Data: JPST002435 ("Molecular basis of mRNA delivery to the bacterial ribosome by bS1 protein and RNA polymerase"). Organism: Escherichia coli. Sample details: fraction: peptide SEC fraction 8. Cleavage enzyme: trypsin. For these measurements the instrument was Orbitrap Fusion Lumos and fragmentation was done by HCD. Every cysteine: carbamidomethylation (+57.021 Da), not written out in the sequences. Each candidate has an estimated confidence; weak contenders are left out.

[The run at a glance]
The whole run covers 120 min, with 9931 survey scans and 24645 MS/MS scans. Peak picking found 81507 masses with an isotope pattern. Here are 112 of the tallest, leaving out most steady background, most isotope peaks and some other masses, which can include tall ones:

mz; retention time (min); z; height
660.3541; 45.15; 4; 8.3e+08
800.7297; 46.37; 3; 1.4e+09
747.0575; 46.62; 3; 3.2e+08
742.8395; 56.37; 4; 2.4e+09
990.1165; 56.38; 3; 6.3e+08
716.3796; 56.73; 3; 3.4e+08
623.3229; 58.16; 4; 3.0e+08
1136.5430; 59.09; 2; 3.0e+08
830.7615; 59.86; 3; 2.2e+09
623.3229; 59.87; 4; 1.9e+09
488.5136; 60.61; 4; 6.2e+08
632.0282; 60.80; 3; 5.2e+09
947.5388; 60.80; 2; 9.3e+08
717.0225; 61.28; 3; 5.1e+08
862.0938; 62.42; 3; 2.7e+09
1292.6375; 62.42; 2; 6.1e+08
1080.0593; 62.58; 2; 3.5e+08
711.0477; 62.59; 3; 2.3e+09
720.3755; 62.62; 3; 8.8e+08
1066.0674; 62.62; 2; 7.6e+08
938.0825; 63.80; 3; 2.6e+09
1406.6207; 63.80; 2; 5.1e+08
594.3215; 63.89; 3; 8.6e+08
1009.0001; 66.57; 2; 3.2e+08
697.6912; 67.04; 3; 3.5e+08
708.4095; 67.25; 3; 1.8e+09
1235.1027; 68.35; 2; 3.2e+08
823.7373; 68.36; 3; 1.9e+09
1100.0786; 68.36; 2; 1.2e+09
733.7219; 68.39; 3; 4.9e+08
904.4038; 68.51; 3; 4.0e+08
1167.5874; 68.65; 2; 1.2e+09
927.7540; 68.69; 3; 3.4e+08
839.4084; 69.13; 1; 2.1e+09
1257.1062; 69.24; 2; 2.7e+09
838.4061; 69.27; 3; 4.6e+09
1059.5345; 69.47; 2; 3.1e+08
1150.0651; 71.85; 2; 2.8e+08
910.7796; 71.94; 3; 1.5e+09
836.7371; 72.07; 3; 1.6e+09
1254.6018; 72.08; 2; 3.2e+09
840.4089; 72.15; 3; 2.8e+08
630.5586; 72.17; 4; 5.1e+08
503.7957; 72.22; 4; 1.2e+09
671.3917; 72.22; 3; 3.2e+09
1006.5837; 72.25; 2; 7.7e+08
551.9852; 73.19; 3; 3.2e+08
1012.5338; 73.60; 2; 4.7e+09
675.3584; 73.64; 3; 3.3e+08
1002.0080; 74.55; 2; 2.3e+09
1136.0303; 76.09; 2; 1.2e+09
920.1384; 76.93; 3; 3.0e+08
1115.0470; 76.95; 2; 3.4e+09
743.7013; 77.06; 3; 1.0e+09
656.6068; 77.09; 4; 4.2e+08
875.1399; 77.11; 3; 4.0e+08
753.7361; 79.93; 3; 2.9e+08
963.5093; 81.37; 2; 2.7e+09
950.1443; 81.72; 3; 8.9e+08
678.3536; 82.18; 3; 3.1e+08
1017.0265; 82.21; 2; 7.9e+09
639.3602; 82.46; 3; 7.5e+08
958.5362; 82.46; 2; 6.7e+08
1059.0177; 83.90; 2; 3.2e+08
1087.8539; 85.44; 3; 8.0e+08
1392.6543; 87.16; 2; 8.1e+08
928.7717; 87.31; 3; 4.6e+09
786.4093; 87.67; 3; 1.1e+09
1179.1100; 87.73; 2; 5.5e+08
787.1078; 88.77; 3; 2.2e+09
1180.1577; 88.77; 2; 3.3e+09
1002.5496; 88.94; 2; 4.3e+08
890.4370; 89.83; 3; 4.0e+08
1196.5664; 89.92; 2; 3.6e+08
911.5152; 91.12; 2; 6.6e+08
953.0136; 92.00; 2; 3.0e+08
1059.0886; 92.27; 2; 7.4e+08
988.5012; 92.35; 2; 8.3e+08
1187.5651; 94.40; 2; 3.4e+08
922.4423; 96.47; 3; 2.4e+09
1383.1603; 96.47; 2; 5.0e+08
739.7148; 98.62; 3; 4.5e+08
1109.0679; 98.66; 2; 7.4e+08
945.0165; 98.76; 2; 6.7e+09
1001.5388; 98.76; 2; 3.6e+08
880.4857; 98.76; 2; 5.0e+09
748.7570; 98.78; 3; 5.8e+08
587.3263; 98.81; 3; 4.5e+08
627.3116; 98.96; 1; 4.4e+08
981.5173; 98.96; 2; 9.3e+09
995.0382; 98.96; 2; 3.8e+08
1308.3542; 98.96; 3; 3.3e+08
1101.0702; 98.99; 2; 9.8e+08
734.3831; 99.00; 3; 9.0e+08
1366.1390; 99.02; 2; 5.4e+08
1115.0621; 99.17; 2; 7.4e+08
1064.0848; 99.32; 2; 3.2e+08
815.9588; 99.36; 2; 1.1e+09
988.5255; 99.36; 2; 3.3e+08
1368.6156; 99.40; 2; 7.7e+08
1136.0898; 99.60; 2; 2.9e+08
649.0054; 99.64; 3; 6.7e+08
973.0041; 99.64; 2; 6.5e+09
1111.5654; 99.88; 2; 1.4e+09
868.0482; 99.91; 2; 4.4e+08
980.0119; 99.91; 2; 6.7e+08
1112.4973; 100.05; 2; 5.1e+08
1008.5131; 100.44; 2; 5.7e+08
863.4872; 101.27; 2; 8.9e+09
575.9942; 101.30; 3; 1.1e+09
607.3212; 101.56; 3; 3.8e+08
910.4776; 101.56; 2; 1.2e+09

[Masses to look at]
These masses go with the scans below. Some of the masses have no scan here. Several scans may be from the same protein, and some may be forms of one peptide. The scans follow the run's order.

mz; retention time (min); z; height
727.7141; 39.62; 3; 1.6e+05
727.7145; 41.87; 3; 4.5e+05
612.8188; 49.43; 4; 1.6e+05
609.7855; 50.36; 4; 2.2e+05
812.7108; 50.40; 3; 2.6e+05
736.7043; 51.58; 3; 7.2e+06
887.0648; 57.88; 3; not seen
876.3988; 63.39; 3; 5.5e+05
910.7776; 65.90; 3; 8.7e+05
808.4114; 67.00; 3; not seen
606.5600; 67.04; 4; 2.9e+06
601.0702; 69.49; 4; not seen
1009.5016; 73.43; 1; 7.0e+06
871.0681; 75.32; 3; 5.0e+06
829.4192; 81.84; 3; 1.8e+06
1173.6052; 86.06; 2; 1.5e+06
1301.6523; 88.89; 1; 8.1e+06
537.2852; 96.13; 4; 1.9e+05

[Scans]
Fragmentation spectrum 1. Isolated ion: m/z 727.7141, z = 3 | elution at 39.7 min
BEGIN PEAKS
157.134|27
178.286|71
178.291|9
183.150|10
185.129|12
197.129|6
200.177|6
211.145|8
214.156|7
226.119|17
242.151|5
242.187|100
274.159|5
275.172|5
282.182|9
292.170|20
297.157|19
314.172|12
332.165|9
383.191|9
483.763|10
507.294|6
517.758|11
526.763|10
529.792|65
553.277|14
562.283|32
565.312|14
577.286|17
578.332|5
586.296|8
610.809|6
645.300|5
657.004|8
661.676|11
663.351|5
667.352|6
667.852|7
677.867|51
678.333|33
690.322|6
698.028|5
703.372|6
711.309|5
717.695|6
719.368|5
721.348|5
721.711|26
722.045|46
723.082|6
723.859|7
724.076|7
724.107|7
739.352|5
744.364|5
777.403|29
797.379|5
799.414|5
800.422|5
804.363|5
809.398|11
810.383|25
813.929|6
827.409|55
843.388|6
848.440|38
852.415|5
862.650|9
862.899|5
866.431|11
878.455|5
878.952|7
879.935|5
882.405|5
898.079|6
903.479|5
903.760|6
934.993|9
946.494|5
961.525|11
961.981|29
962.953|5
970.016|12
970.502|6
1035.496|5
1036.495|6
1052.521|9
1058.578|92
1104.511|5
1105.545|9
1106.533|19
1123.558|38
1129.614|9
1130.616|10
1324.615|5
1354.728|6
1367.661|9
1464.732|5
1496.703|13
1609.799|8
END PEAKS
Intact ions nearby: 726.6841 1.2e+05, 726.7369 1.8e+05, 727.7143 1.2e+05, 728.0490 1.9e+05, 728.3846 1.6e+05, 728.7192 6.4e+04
Sequence: QIYEHGVPQAPLAVTGETE(me)K (confidence 0.20); QIYEHGVPQAPLAVTGE(me)TEK (confidence 0.15)
The peaks do not settle the modification site.
Protein: DNA gyrase subunit B (gyrB, P0AES7), if the peptide is right
What each peak is, assuming the first: 577.286: y5 | 678.333: y6 | 777.403: y7 | 848.440: y8 | 961.525: y9 | 1058.578: y10 | 529.792: y10++ | 1129.614: y11 | 565.312: y11++ | 1354.728: y13 | 677.867: y13++ | 970.502: y18++ | 242.151: b2 | 827.409: b7 | 1052.521: b9 | 526.763: b9++ | 1123.558: b10 | 562.283: b10++ | 610.809: b11++ | 667.352: b12++ | 946.494: b18++ | 961.981: y18-NH3++ | 711.309: b6-NH3 | 809.398: b7-H2O | 810.383: b7-NH3 | 1035.496: b9-NH3 | 517.758: b9-H2O++ | 1105.545: b10-H2O | 1106.533: b10-NH3 | 553.277: b10-H2O++ | 214.156: a2 | 799.414: a7 | 721.711: parent-H2O+++ | 722.045: parent-NH3+++ | 157.134: int LA-CO | 183.150: int PL-CO | 185.129: int LA | 197.129: int VP | 211.145: int PL | 226.119: int PQ | 282.182: int APL | 297.157: int PQA | 507.294: int PQAPL | 578.332: int PQAPLA | 667.852: b12++ isotope | 1036.495: b9-NH3 isotope | 1130.616: y11 isotope

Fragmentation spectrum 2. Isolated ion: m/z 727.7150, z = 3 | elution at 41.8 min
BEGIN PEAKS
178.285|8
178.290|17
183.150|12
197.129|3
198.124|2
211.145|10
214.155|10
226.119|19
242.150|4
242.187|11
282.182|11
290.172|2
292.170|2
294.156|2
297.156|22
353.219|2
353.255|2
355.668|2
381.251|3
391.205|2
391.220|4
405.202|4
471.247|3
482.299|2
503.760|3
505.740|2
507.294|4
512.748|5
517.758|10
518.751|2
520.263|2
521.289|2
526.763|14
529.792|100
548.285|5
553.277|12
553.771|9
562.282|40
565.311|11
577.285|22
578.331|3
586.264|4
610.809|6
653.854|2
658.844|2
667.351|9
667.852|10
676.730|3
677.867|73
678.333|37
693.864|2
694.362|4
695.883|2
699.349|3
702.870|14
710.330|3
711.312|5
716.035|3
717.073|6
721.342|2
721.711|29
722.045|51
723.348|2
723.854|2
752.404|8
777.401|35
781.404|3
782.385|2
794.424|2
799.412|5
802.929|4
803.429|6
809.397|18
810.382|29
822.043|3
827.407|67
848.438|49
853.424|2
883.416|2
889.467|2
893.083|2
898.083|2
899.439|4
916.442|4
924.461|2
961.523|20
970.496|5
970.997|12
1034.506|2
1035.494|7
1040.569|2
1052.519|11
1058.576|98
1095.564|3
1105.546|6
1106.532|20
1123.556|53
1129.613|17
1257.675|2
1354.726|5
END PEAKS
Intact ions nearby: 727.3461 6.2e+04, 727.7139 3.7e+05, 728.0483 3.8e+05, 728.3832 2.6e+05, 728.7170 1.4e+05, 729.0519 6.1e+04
Sequence: QIYEHGVPQAPLAVTGETE(me)K (confidence 0.90)
Protein: DNA gyrase subunit B (gyrB, P0AES7)
What each peak is: 290.172: y2 | 391.220: y3 | 520.263: y4 | 577.285: y5 | 678.333: y6 | 777.401: y7 | 848.438: y8 | 961.523: y9 | 1058.576: y10 | 529.792: y10++ | 1129.613: y11 | 565.311: y11++ | 1257.675: y12 | 1354.726: y13 | 677.867: y13++ | 970.496: y18++ | 242.150: b2 | 827.407: b7 | 924.461: b8 | 1052.519: b9 | 526.763: b9++ | 1123.556: b10 | 562.282: b10++ | 610.809: b11++ | 667.351: b12++ | 702.870: b13++ | 752.404: b14++ | 802.929: b15++ | 1040.569: y10-H2O | 710.330: b6-H2O | 711.312: b6-NH3 | 355.668: b6-H2O++ | 809.397: b7-H2O | 810.382: b7-NH3 | 405.202: b7-H2O++ | 1034.506: b9-H2O | 1035.494: b9-NH3 | 517.758: b9-H2O++ | 1105.546: b10-H2O | 1106.532: b10-NH3 | 553.277: b10-H2O++ | 553.771: b10-NH3++ | 693.864: b13-H2O++ | 694.362: b13-NH3++ | 214.155: a2 | 799.412: a7 | 1095.564: a10 | 721.711: parent-H2O+++ | 722.045: parent-NH3+++ | 183.150: int PL-CO | 197.129: int VP | 198.124: int PQ-CO | 211.145: int PL | 226.119: int PQ | 282.182: int APL | 294.156: int HGV | 297.156: int PQA | 353.219: int APLA | 381.251: int PLAV | 482.299: int PLAVT | 507.294: int PQAPL | 578.331: int PQAPLA | 667.852: b12++ isotope | 803.429: b15++ isotope | 970.997: y18++ isotope

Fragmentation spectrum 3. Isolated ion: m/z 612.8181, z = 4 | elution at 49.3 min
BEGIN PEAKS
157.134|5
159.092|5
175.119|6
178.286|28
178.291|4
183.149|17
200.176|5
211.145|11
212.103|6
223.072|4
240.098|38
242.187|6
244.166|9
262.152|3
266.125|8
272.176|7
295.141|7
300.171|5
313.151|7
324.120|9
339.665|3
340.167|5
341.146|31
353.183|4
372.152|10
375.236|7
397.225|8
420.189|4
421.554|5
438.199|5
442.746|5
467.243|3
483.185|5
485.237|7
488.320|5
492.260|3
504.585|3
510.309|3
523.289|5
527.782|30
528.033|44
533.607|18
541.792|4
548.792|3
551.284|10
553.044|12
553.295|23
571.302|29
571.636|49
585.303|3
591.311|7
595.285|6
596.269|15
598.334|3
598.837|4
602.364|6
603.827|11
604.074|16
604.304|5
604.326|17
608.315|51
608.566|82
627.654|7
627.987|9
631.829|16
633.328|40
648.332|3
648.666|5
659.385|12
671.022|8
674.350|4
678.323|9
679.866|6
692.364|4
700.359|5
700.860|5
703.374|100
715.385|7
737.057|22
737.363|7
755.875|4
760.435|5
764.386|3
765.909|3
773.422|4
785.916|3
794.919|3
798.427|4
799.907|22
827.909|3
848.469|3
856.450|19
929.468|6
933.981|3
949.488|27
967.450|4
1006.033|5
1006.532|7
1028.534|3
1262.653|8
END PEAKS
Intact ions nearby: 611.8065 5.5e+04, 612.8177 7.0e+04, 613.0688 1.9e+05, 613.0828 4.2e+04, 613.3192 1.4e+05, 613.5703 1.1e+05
Sequence: (pyro)-QQTPLWLAQHPHVMAFHQAPK (confidence 0.99)
Protein: Ribosome rescue factor SmrB (smrB, P0A8B2)
What each peak is: 244.166: y2 | 798.427: y7 | 929.468: y8 | 1028.534: y9 | 1262.653: y11 | 631.829: y11++ | 421.554: y11+++ | 700.359: y12++ | 467.243: y12+++ | 764.386: y13++ | 799.907: y14++ | 533.607: y14+++ | 856.450: y15++ | 571.302: y15+++ | 949.488: y16++ | 633.328: y16+++ | 1006.033: y17++ | 671.022: y17+++ | 703.374: y18+++ | 527.782: y18++++ | 737.057: y19+++ | 553.044: y19++++ | 240.098: b2 | 341.146: b3 | 438.199: b4 | 551.284: b5 | 737.363: b6 | 755.875: y13-NH3++ | 223.072: b2-NH3 | 324.120: b3-NH3 | 420.189: b4-H2O | 212.103: a2 | 313.151: a3 | 523.289: a5 | 608.315: parent-H2O++++ | 608.566: parent-NH3++++ | 183.149: int PL-CO | 211.145: int PL | 266.125: int QH | 272.176: int LW-CO | 300.171: int LW | 397.225: int PLW | 510.309: int PLWL | 159.092: imm(W) | 528.033: y18++++ isotope | 553.295: y19++++ isotope | 571.636: y15+++ isotope | 700.860: y12++ isotope | 1006.532: y17++ isotope

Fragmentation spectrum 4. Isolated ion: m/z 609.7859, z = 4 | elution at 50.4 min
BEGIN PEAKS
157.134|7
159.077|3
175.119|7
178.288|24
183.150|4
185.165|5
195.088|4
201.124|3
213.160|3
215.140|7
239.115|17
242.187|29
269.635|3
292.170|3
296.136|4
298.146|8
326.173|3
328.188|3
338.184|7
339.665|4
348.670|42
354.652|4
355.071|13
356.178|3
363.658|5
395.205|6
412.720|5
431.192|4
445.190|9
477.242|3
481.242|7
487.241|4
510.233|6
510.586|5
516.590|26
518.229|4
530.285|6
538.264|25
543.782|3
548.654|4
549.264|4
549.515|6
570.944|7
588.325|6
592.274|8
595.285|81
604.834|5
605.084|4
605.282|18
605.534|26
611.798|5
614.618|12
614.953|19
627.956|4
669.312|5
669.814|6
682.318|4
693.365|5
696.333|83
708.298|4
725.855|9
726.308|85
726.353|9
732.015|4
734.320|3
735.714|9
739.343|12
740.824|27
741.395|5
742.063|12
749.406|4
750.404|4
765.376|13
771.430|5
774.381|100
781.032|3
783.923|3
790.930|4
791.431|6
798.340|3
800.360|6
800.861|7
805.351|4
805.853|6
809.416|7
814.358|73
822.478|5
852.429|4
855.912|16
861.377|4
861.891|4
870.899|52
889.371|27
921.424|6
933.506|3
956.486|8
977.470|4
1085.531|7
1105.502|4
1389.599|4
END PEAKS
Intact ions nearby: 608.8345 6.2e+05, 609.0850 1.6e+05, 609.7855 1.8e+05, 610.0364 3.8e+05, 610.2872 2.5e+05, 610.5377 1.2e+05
Sequence: THGVDTDYPLDHEFITGGE(me)YR (confidence 0.90)
Protein: DNA gyrase subunit B (gyrB, P0AES7)
What each peak is: 175.119: y1 | 338.184: y2 | 481.242: y3 | 538.264: y4 | 269.635: y4++ | 595.285: y5 | 298.146: y5++ | 696.333: y6 | 348.670: y6++ | 809.416: y7 | 956.486: y8 | 1085.531: y9 | 611.798: y10++ | 669.312: y11++ | 725.855: y12++ | 774.381: y13++ | 516.590: y13+++ | 855.912: y14++ | 570.944: y14+++ | 239.115: b2 | 296.136: b3 | 395.205: b4 | 510.233: b5 | 726.308: b7 | 363.658: b7++ | 889.371: b8 | 445.190: b8++ | 740.824: b13++ | 814.358: b14++ | 870.899: b15++ | 921.424: b16++ | 614.618: b16+++ | 339.665: y6-H2O++ | 765.376: y13-H2O++ | 708.298: b7-H2O | 354.652: b7-H2O++ | 805.351: b14-H2O++ | 861.891: b15-H2O++ | 861.377: a8 | 605.282: parent-H2O++++ | 605.534: parent-NH3++++ | 159.077: int TG | 195.088: int HG | 215.140: int IT | 326.173: int PLD | 592.274: int PLDHE | 739.343: int PLDHEF | 614.953: b16+++ isotope | 669.814: y11++ isotope | 726.353: y12++ isotope | 805.853: b14-H2O++ isotope

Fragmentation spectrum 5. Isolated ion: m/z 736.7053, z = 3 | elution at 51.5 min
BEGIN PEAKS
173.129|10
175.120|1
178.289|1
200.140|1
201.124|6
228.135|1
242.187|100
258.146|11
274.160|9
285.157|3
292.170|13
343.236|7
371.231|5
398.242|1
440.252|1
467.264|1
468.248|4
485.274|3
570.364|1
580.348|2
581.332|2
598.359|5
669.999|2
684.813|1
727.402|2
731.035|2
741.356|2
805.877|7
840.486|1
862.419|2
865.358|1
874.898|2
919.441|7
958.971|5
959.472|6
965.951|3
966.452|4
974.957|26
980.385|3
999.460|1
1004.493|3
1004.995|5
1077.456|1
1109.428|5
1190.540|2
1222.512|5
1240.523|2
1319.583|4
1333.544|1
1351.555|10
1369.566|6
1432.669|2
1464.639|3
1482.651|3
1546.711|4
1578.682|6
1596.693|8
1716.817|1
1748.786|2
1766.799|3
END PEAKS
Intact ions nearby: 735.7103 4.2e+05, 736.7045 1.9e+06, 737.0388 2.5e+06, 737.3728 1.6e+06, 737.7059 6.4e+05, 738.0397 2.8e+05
Sequence: unassigned

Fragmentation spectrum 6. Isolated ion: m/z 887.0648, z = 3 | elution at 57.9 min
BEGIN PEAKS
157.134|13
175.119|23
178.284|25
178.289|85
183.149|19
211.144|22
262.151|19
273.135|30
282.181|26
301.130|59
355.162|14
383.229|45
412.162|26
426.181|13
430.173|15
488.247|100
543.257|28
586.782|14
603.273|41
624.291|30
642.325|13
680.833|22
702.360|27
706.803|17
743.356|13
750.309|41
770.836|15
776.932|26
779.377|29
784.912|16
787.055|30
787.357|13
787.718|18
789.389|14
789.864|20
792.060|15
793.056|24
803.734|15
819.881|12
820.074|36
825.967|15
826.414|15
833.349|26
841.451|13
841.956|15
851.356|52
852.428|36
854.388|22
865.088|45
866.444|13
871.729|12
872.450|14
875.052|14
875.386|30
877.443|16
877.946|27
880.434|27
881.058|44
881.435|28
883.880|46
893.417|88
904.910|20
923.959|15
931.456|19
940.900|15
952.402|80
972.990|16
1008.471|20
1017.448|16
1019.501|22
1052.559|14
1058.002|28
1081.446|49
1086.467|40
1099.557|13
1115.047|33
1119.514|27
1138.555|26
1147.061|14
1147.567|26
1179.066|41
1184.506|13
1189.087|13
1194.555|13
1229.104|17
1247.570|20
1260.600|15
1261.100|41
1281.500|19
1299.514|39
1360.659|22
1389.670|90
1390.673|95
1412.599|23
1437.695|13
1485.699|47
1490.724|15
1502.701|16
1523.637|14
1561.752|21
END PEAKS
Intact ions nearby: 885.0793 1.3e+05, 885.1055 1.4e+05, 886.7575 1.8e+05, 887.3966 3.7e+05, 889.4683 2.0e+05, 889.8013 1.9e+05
Sequence: YKGLGEMNPEQLW(diox)ETTM(ox)DPESR (confidence 0.90)
Protein: DNA gyrase subunit B (gyrB, P0AES7)
What each peak is: 175.119: y1 | 262.151: y2 | 488.247: y4 | 603.273: y5 | 750.309: y6 | 851.356: y7 | 426.181: y7++ | 952.402: y8 | 1081.446: y9 | 1299.514: y10 | 1412.599: y11 | 706.803: y11++ | 770.836: y12++ | 883.880: y14++ | 940.900: y15++ | 1184.506: y20++ | 779.377: b7 | 893.417: b8 | 1119.514: b10 | 1247.570: b11 | 624.291: b11++ | 1360.659: b12 | 680.833: b12++ | 789.864: b13++ | 854.388: b14++ | 904.910: b15++ | 1086.467: b18++ | 787.357: y7-CH4SO | 833.349: y7-H2O | 1017.448: y9-CH4SO | 1281.500: y10-H2O | 1523.637: y12-NH3 | 881.058: parent-H2O+++ | 355.162: int PEQ

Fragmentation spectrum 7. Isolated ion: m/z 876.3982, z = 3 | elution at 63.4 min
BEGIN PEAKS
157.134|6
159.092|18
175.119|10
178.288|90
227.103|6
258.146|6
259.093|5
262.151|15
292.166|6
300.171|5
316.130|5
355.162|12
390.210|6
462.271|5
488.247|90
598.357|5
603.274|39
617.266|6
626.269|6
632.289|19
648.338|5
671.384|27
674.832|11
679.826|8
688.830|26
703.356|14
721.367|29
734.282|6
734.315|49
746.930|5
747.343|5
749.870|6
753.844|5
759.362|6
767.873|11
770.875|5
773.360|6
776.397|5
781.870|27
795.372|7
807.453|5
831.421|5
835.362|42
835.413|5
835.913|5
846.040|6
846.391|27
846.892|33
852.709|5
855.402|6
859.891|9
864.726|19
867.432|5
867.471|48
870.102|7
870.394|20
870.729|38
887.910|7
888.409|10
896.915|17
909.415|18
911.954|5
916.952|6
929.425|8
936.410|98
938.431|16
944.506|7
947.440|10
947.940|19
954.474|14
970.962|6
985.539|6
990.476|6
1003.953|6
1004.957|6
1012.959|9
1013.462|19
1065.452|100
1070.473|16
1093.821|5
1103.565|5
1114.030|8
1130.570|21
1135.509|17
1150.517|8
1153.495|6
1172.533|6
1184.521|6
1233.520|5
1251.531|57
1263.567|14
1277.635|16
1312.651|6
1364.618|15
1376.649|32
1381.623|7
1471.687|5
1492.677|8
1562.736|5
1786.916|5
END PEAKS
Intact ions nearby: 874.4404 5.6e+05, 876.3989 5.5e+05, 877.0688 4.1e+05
Relative to scan 6, this peptide measures about 32.00 Da lighter. The peaks in common include scan 6's y1, y2, y4 and y5. Shifted by that mass, divided by the ion's charge: that scan's b18++ to 1070.473.
Sequence: YKGLGEM(ox)NPEQLWETTMDPESR (confidence 0.99)
Protein: DNA gyrase subunit B (gyrB, P0AES7)
What each peak is: 175.119: y1 | 262.151: y2 | 488.247: y4 | 603.274: y5 | 734.315: y6 | 835.362: y7 | 936.410: y8 | 1065.452: y9 | 1251.531: y10 | 626.269: y10++ | 1364.618: y11 | 1492.677: y12 | 859.891: y14++ | 292.166: b2 | 462.271: b4 | 648.338: b6 | 795.372: b7 | 909.415: b8 | 1135.509: b10 | 1263.567: b11 | 632.289: b11++ | 1376.649: b12 | 688.830: b12++ | 1562.736: b13 | 781.870: b13++ | 846.391: b14++ | 896.915: b15++ | 947.440: b16++ | 1012.959: b17++ | 1070.473: b18++ | 1233.520: y10-H2O | 617.266: y10-H2O++ | 1312.651: b12-CH4SO | 679.826: b12-H2O++ | 773.360: b13-NH3++ | 887.910: b15-H2O++ | 888.409: b15-NH3++ | 938.431: b16-H2O++ | 1003.953: b17-H2O++ | 870.394: parent-H2O+++ | 870.729: parent-NH3+++ | 227.103: int PE | 300.171: int LW | 316.130: int WE | 355.162: int PEQ | 159.092: imm(W) | 846.892: b14++ isotope | 947.940: b16++ isotope | 1013.462: b17++ isotope

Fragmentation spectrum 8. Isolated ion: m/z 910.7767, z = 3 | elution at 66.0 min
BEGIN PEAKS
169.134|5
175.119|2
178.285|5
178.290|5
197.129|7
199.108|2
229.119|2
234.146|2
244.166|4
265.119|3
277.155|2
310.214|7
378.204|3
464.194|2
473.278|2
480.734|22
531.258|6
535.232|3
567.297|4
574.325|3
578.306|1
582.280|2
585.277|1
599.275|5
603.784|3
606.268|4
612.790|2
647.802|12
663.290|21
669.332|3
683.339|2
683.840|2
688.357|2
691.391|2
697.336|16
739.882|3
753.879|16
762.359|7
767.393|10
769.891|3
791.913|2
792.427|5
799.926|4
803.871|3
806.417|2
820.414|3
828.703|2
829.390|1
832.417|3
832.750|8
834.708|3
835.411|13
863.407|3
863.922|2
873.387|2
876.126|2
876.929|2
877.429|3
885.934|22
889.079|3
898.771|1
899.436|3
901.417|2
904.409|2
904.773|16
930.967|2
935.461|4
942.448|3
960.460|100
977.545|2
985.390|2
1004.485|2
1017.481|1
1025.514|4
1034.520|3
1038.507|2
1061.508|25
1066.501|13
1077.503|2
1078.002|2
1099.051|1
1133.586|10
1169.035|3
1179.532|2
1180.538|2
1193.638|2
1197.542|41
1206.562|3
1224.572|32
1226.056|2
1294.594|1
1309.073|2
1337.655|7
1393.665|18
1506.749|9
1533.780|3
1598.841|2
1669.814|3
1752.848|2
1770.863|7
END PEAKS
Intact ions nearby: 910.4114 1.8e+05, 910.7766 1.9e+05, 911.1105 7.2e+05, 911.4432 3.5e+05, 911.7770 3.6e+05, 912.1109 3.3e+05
Sequence: LVNNHLDEMMPVIYTPTVGAACER (confidence 0.99)
Protein: NAD-dependent malic enzyme (maeA, P26616)
What each peak is: 175.119: y1 | 464.194: y3 | 535.232: y4 | 606.268: y5 | 663.290: y6 | 762.359: y7 | 863.407: y8 | 960.460: y9 | 480.734: y9++ | 1061.508: y10 | 531.258: y10++ | 1224.572: y11 | 612.790: y11++ | 1337.655: y12 | 669.332: y12++ | 1533.780: y14 | 767.393: y14++ | 578.306: b5 | 691.391: b6 | 806.417: b7 | 935.461: b8 | 1066.501: b9 | 1197.542: b10 | 599.275: b10++ | 1294.594: b11 | 647.802: b11++ | 1393.665: b12 | 697.336: b12++ | 1506.749: b13 | 753.879: b13++ | 1669.814: b14 | 835.411: b14++ | 1770.863: b15 | 885.934: b15++ | 1034.520: b18++ | 942.448: y9-H2O | 1206.562: y11-H2O | 603.784: y11-H2O++ | 1179.532: b10-H2O | 1752.848: b15-H2O | 876.929: b15-H2O++ | 877.429: b15-NH3++ | 1025.514: b18-H2O++ | 1038.507: a9 | 904.773: parent-H2O+++ | 169.134: int PV-CO | 197.129: int PV | 199.108: int TP | 229.119: int LD | 265.119: int YT | 277.155: int IY | 310.214: int PVI | 378.204: int IYT | 473.278: int PVIY | 574.325: int PVIYT | 1180.538: b10-H2O isotope

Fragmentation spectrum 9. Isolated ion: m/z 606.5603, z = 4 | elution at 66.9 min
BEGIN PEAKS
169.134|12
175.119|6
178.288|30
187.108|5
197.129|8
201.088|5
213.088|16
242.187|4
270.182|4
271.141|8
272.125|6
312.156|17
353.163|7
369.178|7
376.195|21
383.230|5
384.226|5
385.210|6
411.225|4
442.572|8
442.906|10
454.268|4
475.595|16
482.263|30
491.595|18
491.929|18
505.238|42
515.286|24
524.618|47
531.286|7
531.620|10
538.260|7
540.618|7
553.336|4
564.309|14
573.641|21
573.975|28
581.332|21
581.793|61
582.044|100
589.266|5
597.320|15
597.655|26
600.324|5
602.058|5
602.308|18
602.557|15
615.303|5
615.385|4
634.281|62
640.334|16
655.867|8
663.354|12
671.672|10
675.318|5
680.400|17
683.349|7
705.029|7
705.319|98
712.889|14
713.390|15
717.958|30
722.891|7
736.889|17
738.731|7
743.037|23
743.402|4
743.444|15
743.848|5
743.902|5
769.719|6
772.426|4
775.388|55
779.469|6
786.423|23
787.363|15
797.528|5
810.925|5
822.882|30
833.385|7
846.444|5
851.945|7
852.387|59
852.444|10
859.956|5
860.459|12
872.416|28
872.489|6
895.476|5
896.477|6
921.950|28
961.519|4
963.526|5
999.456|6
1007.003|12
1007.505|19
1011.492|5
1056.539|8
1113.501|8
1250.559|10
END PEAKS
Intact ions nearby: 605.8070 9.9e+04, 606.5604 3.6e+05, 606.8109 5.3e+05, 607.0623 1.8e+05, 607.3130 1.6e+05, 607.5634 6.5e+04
Sequence: VPDVGIVVASHVHNFFAEESNR (confidence 0.99)
Protein: DNA ligase (ligA, P15042)
What each peak is: 175.119: y1 | 376.195: y3 | 505.238: y4 | 634.281: y5 | 705.319: y6 | 353.163: y6++ | 852.387: y7 | 999.456: y8 | 1113.501: y9 | 1250.559: y10 | 675.318: y11++ | 743.848: y12++ | 787.363: y13++ | 822.882: y14++ | 872.416: y15++ | 921.950: y16++ | 1007.003: y18++ | 671.672: y18+++ | 1056.539: y19++ | 743.037: y20+++ | 775.388: y21+++ | 581.793: y21++++ | 197.129: b2 | 312.156: b3 | 411.225: b4 | 581.332: b6 | 680.400: b7 | 779.469: b8 | 655.867: b13++ | 712.889: b14++ | 475.595: b14+++ | 786.423: b15++ | 524.618: b15+++ | 859.956: b16++ | 573.641: b16+++ | 895.476: b17++ | 597.320: b17+++ | 640.334: b18+++ | 683.349: b19+++ | 169.134: a2 | 383.230: a4 | 553.336: a6 | 602.058: parent-H2O++++ | 602.308: parent-NH3++++ | 201.088: int AE | 213.088: int PD | 270.182: int VGI | 272.125: int DVG | 369.178: int PDVG | 385.210: int DVGI | 482.263: int PDVGI | 573.975: b16+++ isotope | 582.044: y21++++ isotope | 597.655: b17+++ isotope | 602.557: parent-NH3++++ isotope | 713.390: b14++ isotope | 1007.505: y18++ isotope

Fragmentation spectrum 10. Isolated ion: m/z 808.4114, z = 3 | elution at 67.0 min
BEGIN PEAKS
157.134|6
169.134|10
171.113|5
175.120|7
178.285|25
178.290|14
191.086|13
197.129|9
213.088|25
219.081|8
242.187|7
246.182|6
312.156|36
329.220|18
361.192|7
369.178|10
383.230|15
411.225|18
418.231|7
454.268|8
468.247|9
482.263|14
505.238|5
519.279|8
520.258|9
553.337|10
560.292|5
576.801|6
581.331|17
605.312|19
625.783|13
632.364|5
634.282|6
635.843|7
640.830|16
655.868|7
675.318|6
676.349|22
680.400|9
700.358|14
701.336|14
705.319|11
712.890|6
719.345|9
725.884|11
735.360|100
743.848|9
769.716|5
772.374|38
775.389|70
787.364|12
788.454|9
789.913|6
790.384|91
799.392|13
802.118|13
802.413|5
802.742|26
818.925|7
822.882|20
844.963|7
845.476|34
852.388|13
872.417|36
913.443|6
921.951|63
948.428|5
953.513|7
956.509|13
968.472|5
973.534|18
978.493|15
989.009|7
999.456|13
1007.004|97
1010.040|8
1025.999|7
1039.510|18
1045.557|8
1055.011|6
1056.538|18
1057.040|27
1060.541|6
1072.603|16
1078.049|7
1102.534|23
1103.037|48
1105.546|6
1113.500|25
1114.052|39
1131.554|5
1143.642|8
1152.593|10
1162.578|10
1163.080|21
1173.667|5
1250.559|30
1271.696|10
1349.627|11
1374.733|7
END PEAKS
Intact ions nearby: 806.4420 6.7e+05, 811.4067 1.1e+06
The same neutral mass as scan 9, in a different charge state and at about the same time. Recurring here: scan 9's y12++, y13++, y14++, y15++, y16++, y18++, y19++ and y21+++.
Sequence: VPDVGIVVASHVHNFFAEESNR (confidence 0.99)
Protein: DNA ligase (ligA, P15042)
What each peak is: 175.120: y1 | 505.238: y4 | 634.282: y5 | 705.319: y6 | 852.388: y7 | 999.456: y8 | 1113.500: y9 | 1250.559: y10 | 625.783: y10++ | 1349.627: y11 | 675.318: y11++ | 743.848: y12++ | 787.364: y13++ | 822.882: y14++ | 872.417: y15++ | 921.951: y16++ | 978.493: y17++ | 1007.004: y18++ | 1056.538: y19++ | 1114.052: y20++ | 1162.578: y21++ | 775.389: y21+++ | 197.129: b2 | 312.156: b3 | 411.225: b4 | 468.247: b5 | 581.331: b6 | 680.400: b7 | 1173.667: b12 | 655.868: b13++ | 712.890: b14++ | 913.443: y16-NH3++ | 1105.546: y20-NH3++ | 169.134: a2 | 383.230: a4 | 553.337: a6 | 802.413: parent-H2O+++ | 802.742: parent-NH3+++ | 369.178: int PDVG | 482.263: int PDVGI | 1057.040: y19++ isotope | 1163.080: y21++ isotope

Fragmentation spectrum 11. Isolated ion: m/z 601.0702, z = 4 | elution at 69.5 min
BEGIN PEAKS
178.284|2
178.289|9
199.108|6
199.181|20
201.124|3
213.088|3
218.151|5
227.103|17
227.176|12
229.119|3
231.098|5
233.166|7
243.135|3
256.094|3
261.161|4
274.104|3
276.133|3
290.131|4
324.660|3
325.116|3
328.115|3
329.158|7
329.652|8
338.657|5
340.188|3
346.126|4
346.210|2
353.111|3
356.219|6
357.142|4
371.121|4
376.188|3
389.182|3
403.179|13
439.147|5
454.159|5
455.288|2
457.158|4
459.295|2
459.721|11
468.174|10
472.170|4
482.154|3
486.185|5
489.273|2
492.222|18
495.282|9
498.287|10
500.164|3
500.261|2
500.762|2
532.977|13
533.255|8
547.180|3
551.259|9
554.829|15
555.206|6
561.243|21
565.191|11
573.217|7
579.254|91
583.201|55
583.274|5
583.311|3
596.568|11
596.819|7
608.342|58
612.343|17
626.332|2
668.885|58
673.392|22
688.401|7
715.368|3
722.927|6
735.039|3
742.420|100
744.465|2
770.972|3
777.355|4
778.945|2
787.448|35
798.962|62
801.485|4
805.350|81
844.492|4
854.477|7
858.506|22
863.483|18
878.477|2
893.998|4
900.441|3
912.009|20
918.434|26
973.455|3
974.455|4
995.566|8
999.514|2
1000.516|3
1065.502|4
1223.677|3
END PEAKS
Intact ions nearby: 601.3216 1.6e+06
Sequence: RGDYSPELFLDLHGLTQLQAK (confidence 0.99)
Protein: Ribosome rescue factor SmrB (smrB, P0A8B2)
What each peak is: 218.151: y2 | 346.210: y3 | 459.295: y4 | 688.401: y6 | 801.485: y7 | 858.506: y8 | 995.566: y9 | 498.287: y9++ | 554.829: y10++ | 1223.677: y11 | 612.343: y11++ | 668.885: y12++ | 742.420: y13++ | 495.282: y13+++ | 798.962: y14++ | 532.977: y14+++ | 863.483: y15++ | 912.009: y16++ | 608.342: y16+++ | 329.158: b3 | 492.222: b4 | 579.254: b5 | 290.131: b5++ | 338.657: b6++ | 805.350: b7 | 403.179: b7++ | 918.434: b8 | 459.721: b8++ | 1065.502: b9 | 533.255: b9++ | 201.124: y2-NH3 | 854.477: y15-H2O++ | 561.243: b5-H2O | 329.652: b6-H2O++ | 551.259: a5 | 777.355: a7 | 596.568: parent-H2O++++ | 596.819: parent-NH3++++ | 199.108: int PE-CO | 227.103: int PE | 229.119: int LD | 233.166: int LF-CO | 243.135: int EL | 261.161: int LF | 340.188: int PEL | 376.188: int FLD | 489.273: int LFLD | 715.368: int PELFLD

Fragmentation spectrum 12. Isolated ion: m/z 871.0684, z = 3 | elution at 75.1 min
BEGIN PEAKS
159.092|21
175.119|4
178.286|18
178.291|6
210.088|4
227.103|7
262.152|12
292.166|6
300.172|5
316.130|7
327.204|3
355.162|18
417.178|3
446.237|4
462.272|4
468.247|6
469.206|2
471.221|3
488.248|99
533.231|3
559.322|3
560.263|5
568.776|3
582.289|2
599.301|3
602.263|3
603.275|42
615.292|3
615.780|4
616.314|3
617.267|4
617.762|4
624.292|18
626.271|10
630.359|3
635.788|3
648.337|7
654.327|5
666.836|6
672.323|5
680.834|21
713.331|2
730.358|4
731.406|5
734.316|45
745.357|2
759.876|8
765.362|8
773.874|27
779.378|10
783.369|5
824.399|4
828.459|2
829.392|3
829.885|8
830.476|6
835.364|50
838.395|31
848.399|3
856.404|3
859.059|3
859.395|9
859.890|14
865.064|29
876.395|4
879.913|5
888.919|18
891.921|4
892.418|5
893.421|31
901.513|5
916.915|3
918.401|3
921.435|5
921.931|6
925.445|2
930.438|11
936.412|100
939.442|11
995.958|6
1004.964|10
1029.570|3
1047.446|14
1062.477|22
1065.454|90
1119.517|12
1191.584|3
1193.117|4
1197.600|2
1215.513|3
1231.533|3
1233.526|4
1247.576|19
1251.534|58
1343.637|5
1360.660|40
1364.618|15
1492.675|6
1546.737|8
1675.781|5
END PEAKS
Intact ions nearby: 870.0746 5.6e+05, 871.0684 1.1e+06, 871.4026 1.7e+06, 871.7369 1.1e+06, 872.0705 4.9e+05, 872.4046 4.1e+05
Relative to scan 7, this peptide measures about 15.99 Da lighter. Recurring here: scan 7's y7, y8, y9, y10, y10++, y11, y12 and y14++. Moved by the same mass, divided by the ion's charge: that scan's b7 to 779.378, b8 to 893.421, b10 to 1119.517, b11 to 1247.576, b11++ to 624.292.
Sequence: YKGLGEMNPEQLWETTMDPESR (confidence 0.99)
Protein: DNA gyrase subunit B (gyrB, P0AES7)
What each peak is: 175.119: y1 | 262.152: y2 | 488.248: y4 | 603.275: y5 | 734.316: y6 | 835.364: y7 | 936.412: y8 | 1065.454: y9 | 533.231: y9++ | 1251.534: y10 | 626.271: y10++ | 1364.618: y11 | 1492.675: y12 | 859.890: y14++ | 916.915: y15++ | 292.166: b2 | 462.272: b4 | 648.337: b6 | 779.378: b7 | 893.421: b8 | 1119.517: b10 | 560.263: b10++ | 1247.576: b11 | 624.292: b11++ | 1360.660: b12 | 680.834: b12++ | 1546.737: b13 | 773.874: b13++ | 1675.781: b14 | 838.395: b14++ | 888.919: b15++ | 939.442: b16++ | 1004.964: b17++ | 1062.477: b18++ | 471.221: y4-NH3 | 918.401: y8-H2O | 1047.446: y9-H2O | 1233.526: y10-H2O | 617.267: y10-H2O++ | 617.762: y10-NH3++ | 876.395: b8-NH3 | 615.292: b11-H2O++ | 615.780: b11-NH3++ | 1343.637: b12-NH3 | 672.323: b12-NH3++ | 765.362: b13-NH3++ | 829.392: b14-H2O++ | 829.885: b14-NH3++ | 879.913: b15-H2O++ | 930.438: b16-H2O++ | 995.958: b17-H2O++ | 865.064: parent-H2O+++ | 227.103: int PE | 300.172: int LW | 316.130: int WE | 355.162: int PEQ | 417.178: int WET | 468.247: int PEQL | 469.206: int NPEQ | 654.327: int PEQLW | 783.369: int PEQLWE | 159.092: imm(W)

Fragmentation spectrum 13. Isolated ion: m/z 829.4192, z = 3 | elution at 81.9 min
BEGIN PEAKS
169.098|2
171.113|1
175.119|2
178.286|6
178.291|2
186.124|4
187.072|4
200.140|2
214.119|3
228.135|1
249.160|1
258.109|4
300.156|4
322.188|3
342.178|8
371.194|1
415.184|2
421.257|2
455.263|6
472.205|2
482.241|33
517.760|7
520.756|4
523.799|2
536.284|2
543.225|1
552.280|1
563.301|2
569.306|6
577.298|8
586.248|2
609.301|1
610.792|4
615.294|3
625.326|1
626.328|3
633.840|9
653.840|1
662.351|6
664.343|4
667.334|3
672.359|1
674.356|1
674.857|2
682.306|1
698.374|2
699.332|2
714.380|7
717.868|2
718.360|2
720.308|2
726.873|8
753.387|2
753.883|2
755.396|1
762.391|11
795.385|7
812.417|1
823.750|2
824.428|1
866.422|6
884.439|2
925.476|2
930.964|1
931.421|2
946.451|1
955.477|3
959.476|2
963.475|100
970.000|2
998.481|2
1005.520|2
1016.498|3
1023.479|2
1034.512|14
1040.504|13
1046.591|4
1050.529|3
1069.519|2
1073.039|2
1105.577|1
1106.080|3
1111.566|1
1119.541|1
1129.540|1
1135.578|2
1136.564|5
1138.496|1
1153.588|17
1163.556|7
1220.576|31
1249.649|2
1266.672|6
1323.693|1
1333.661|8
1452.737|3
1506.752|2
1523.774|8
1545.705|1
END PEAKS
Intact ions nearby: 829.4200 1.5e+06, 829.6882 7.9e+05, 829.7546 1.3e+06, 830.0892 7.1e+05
Sequence: NVQLNGPTTDIIGEAPAMQDVFR (confidence 0.99)
Protein: DNA-binding transcriptional regulator NtrC (glnG, P0AFB9)
What each peak is: 175.119: y1 | 322.188: y2 | 421.257: y3 | 536.284: y4 | 664.343: y5 | 795.385: y6 | 866.422: y7 | 963.475: y8 | 482.241: y8++ | 1034.512: y9 | 517.760: y9++ | 1163.556: y10 | 1220.576: y11 | 610.792: y11++ | 1333.661: y12 | 667.334: y12++ | 930.964: y17++ | 959.476: y18++ | 1016.498: y19++ | 1073.039: y20++ | 214.119: b2 | 342.178: b3 | 455.263: b4 | 569.306: b5 | 626.328: b6 | 824.428: b8 | 925.476: b9 | 1040.504: b10 | 1153.588: b11 | 1266.672: b12 | 1323.693: b13 | 1452.737: b14 | 1523.774: b15 | 946.451: y8-NH3 | 552.280: b5-NH3 | 609.301: b6-NH3 | 1023.479: b10-NH3 | 1135.578: b11-H2O | 1136.564: b11-NH3 | 1249.649: b12-NH3 | 1506.752: b15-NH3 | 186.124: a2 | 823.750: parent-NH3+++ | 169.098: int AP | 171.113: int IG | 187.072: int GE | 200.140: int VQ-CO | 228.135: int VQ | 258.109: int GEA | 300.156: int PTT | 371.194: int IGEA | 415.184: int PTTD | 543.225: int PAMQD

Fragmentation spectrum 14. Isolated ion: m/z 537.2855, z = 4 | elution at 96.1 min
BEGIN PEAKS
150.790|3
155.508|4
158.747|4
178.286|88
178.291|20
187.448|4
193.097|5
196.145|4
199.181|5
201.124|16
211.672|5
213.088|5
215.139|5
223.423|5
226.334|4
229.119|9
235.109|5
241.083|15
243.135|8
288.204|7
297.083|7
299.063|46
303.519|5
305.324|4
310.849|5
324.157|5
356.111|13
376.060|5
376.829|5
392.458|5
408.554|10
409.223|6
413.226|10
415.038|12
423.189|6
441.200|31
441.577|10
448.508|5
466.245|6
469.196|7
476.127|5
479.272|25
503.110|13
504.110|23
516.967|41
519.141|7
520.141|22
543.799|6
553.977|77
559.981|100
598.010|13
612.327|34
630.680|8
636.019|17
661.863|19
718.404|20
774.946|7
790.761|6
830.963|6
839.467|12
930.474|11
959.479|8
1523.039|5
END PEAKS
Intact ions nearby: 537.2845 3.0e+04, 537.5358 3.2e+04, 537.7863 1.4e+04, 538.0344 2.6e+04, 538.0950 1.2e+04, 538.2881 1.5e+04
Sequence: (pyro)-QEDIELLVHYFLHLHTR (confidence 0.99)
Protein: Putative uric acid sigma-54-dependent transcriptional regulator UacR (uacR, Q46802)
What each peak is: 413.226: y3 | 543.799: y8++ | 612.327: y9++ | 408.554: y9+++ | 661.863: y10++ | 441.577: y10+++ | 718.404: y11++ | 479.272: y11+++ | 774.946: y12++ | 516.967: y12+++ | 839.467: y13++ | 559.981: y13+++ | 448.508: y14++++ | 636.019: y15+++ | 241.083: b2 | 356.111: b3 | 469.196: b4 | 830.963: y13-NH3++ | 213.088: a2 | 441.200: a4

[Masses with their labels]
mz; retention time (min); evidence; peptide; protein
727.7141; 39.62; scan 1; QIYEHGVPQAPLAVTGETE(me)K (only a guess); gyrB, if the peptide is right
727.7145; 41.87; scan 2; QIYEHGVPQAPLAVTGETE(me)K; gyrB
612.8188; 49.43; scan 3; (pyro)-QQTPLWLAQHPHVMAFHQAPK; smrB
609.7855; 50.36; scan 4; THGVDTDYPLDHEFITGGE(me)YR; gyrB
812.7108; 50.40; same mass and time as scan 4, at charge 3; THGVDTDYPLDHEFITGGE(me)YR; gyrB
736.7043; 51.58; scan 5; no label; -
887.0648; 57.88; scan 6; YKGLGEMNPEQLW(diox)ETTM(ox)DPESR; gyrB
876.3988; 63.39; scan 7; YKGLGEM(ox)NPEQLWETTMDPESR; gyrB
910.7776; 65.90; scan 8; LVNNHLDEMMPVIYTPTVGAACER; maeA
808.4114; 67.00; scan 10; VPDVGIVVASHVHNFFAEESNR; ligA
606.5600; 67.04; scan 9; VPDVGIVVASHVHNFFAEESNR; ligA
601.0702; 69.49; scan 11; RGDYSPELFLDLHGLTQLQAK; smrB
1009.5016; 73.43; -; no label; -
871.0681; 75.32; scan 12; YKGLGEMNPEQLWETTMDPESR; gyrB
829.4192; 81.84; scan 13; NVQLNGPTTDIIGEAPAMQDVFR; glnG
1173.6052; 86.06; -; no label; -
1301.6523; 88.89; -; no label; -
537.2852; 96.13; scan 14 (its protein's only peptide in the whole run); (pyro)-QEDIELLVHYFLHLHTR; uacR (rests on one peptide)

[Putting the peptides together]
- Scans 2, 4, 6, 7 and 12: 3 peptides of DNA gyrase subunit B (gyrB, P0AES7). These scans cover residues 143-162, 668-688 and 739-760 of its 804 residues. Scan 1 may belong here too.
- Scans 3 and 11: 2 peptides of Ribosome rescue factor SmrB (smrB, P0A8B2). These scans cover residues 89-109 and 140-160 of its 183 residues.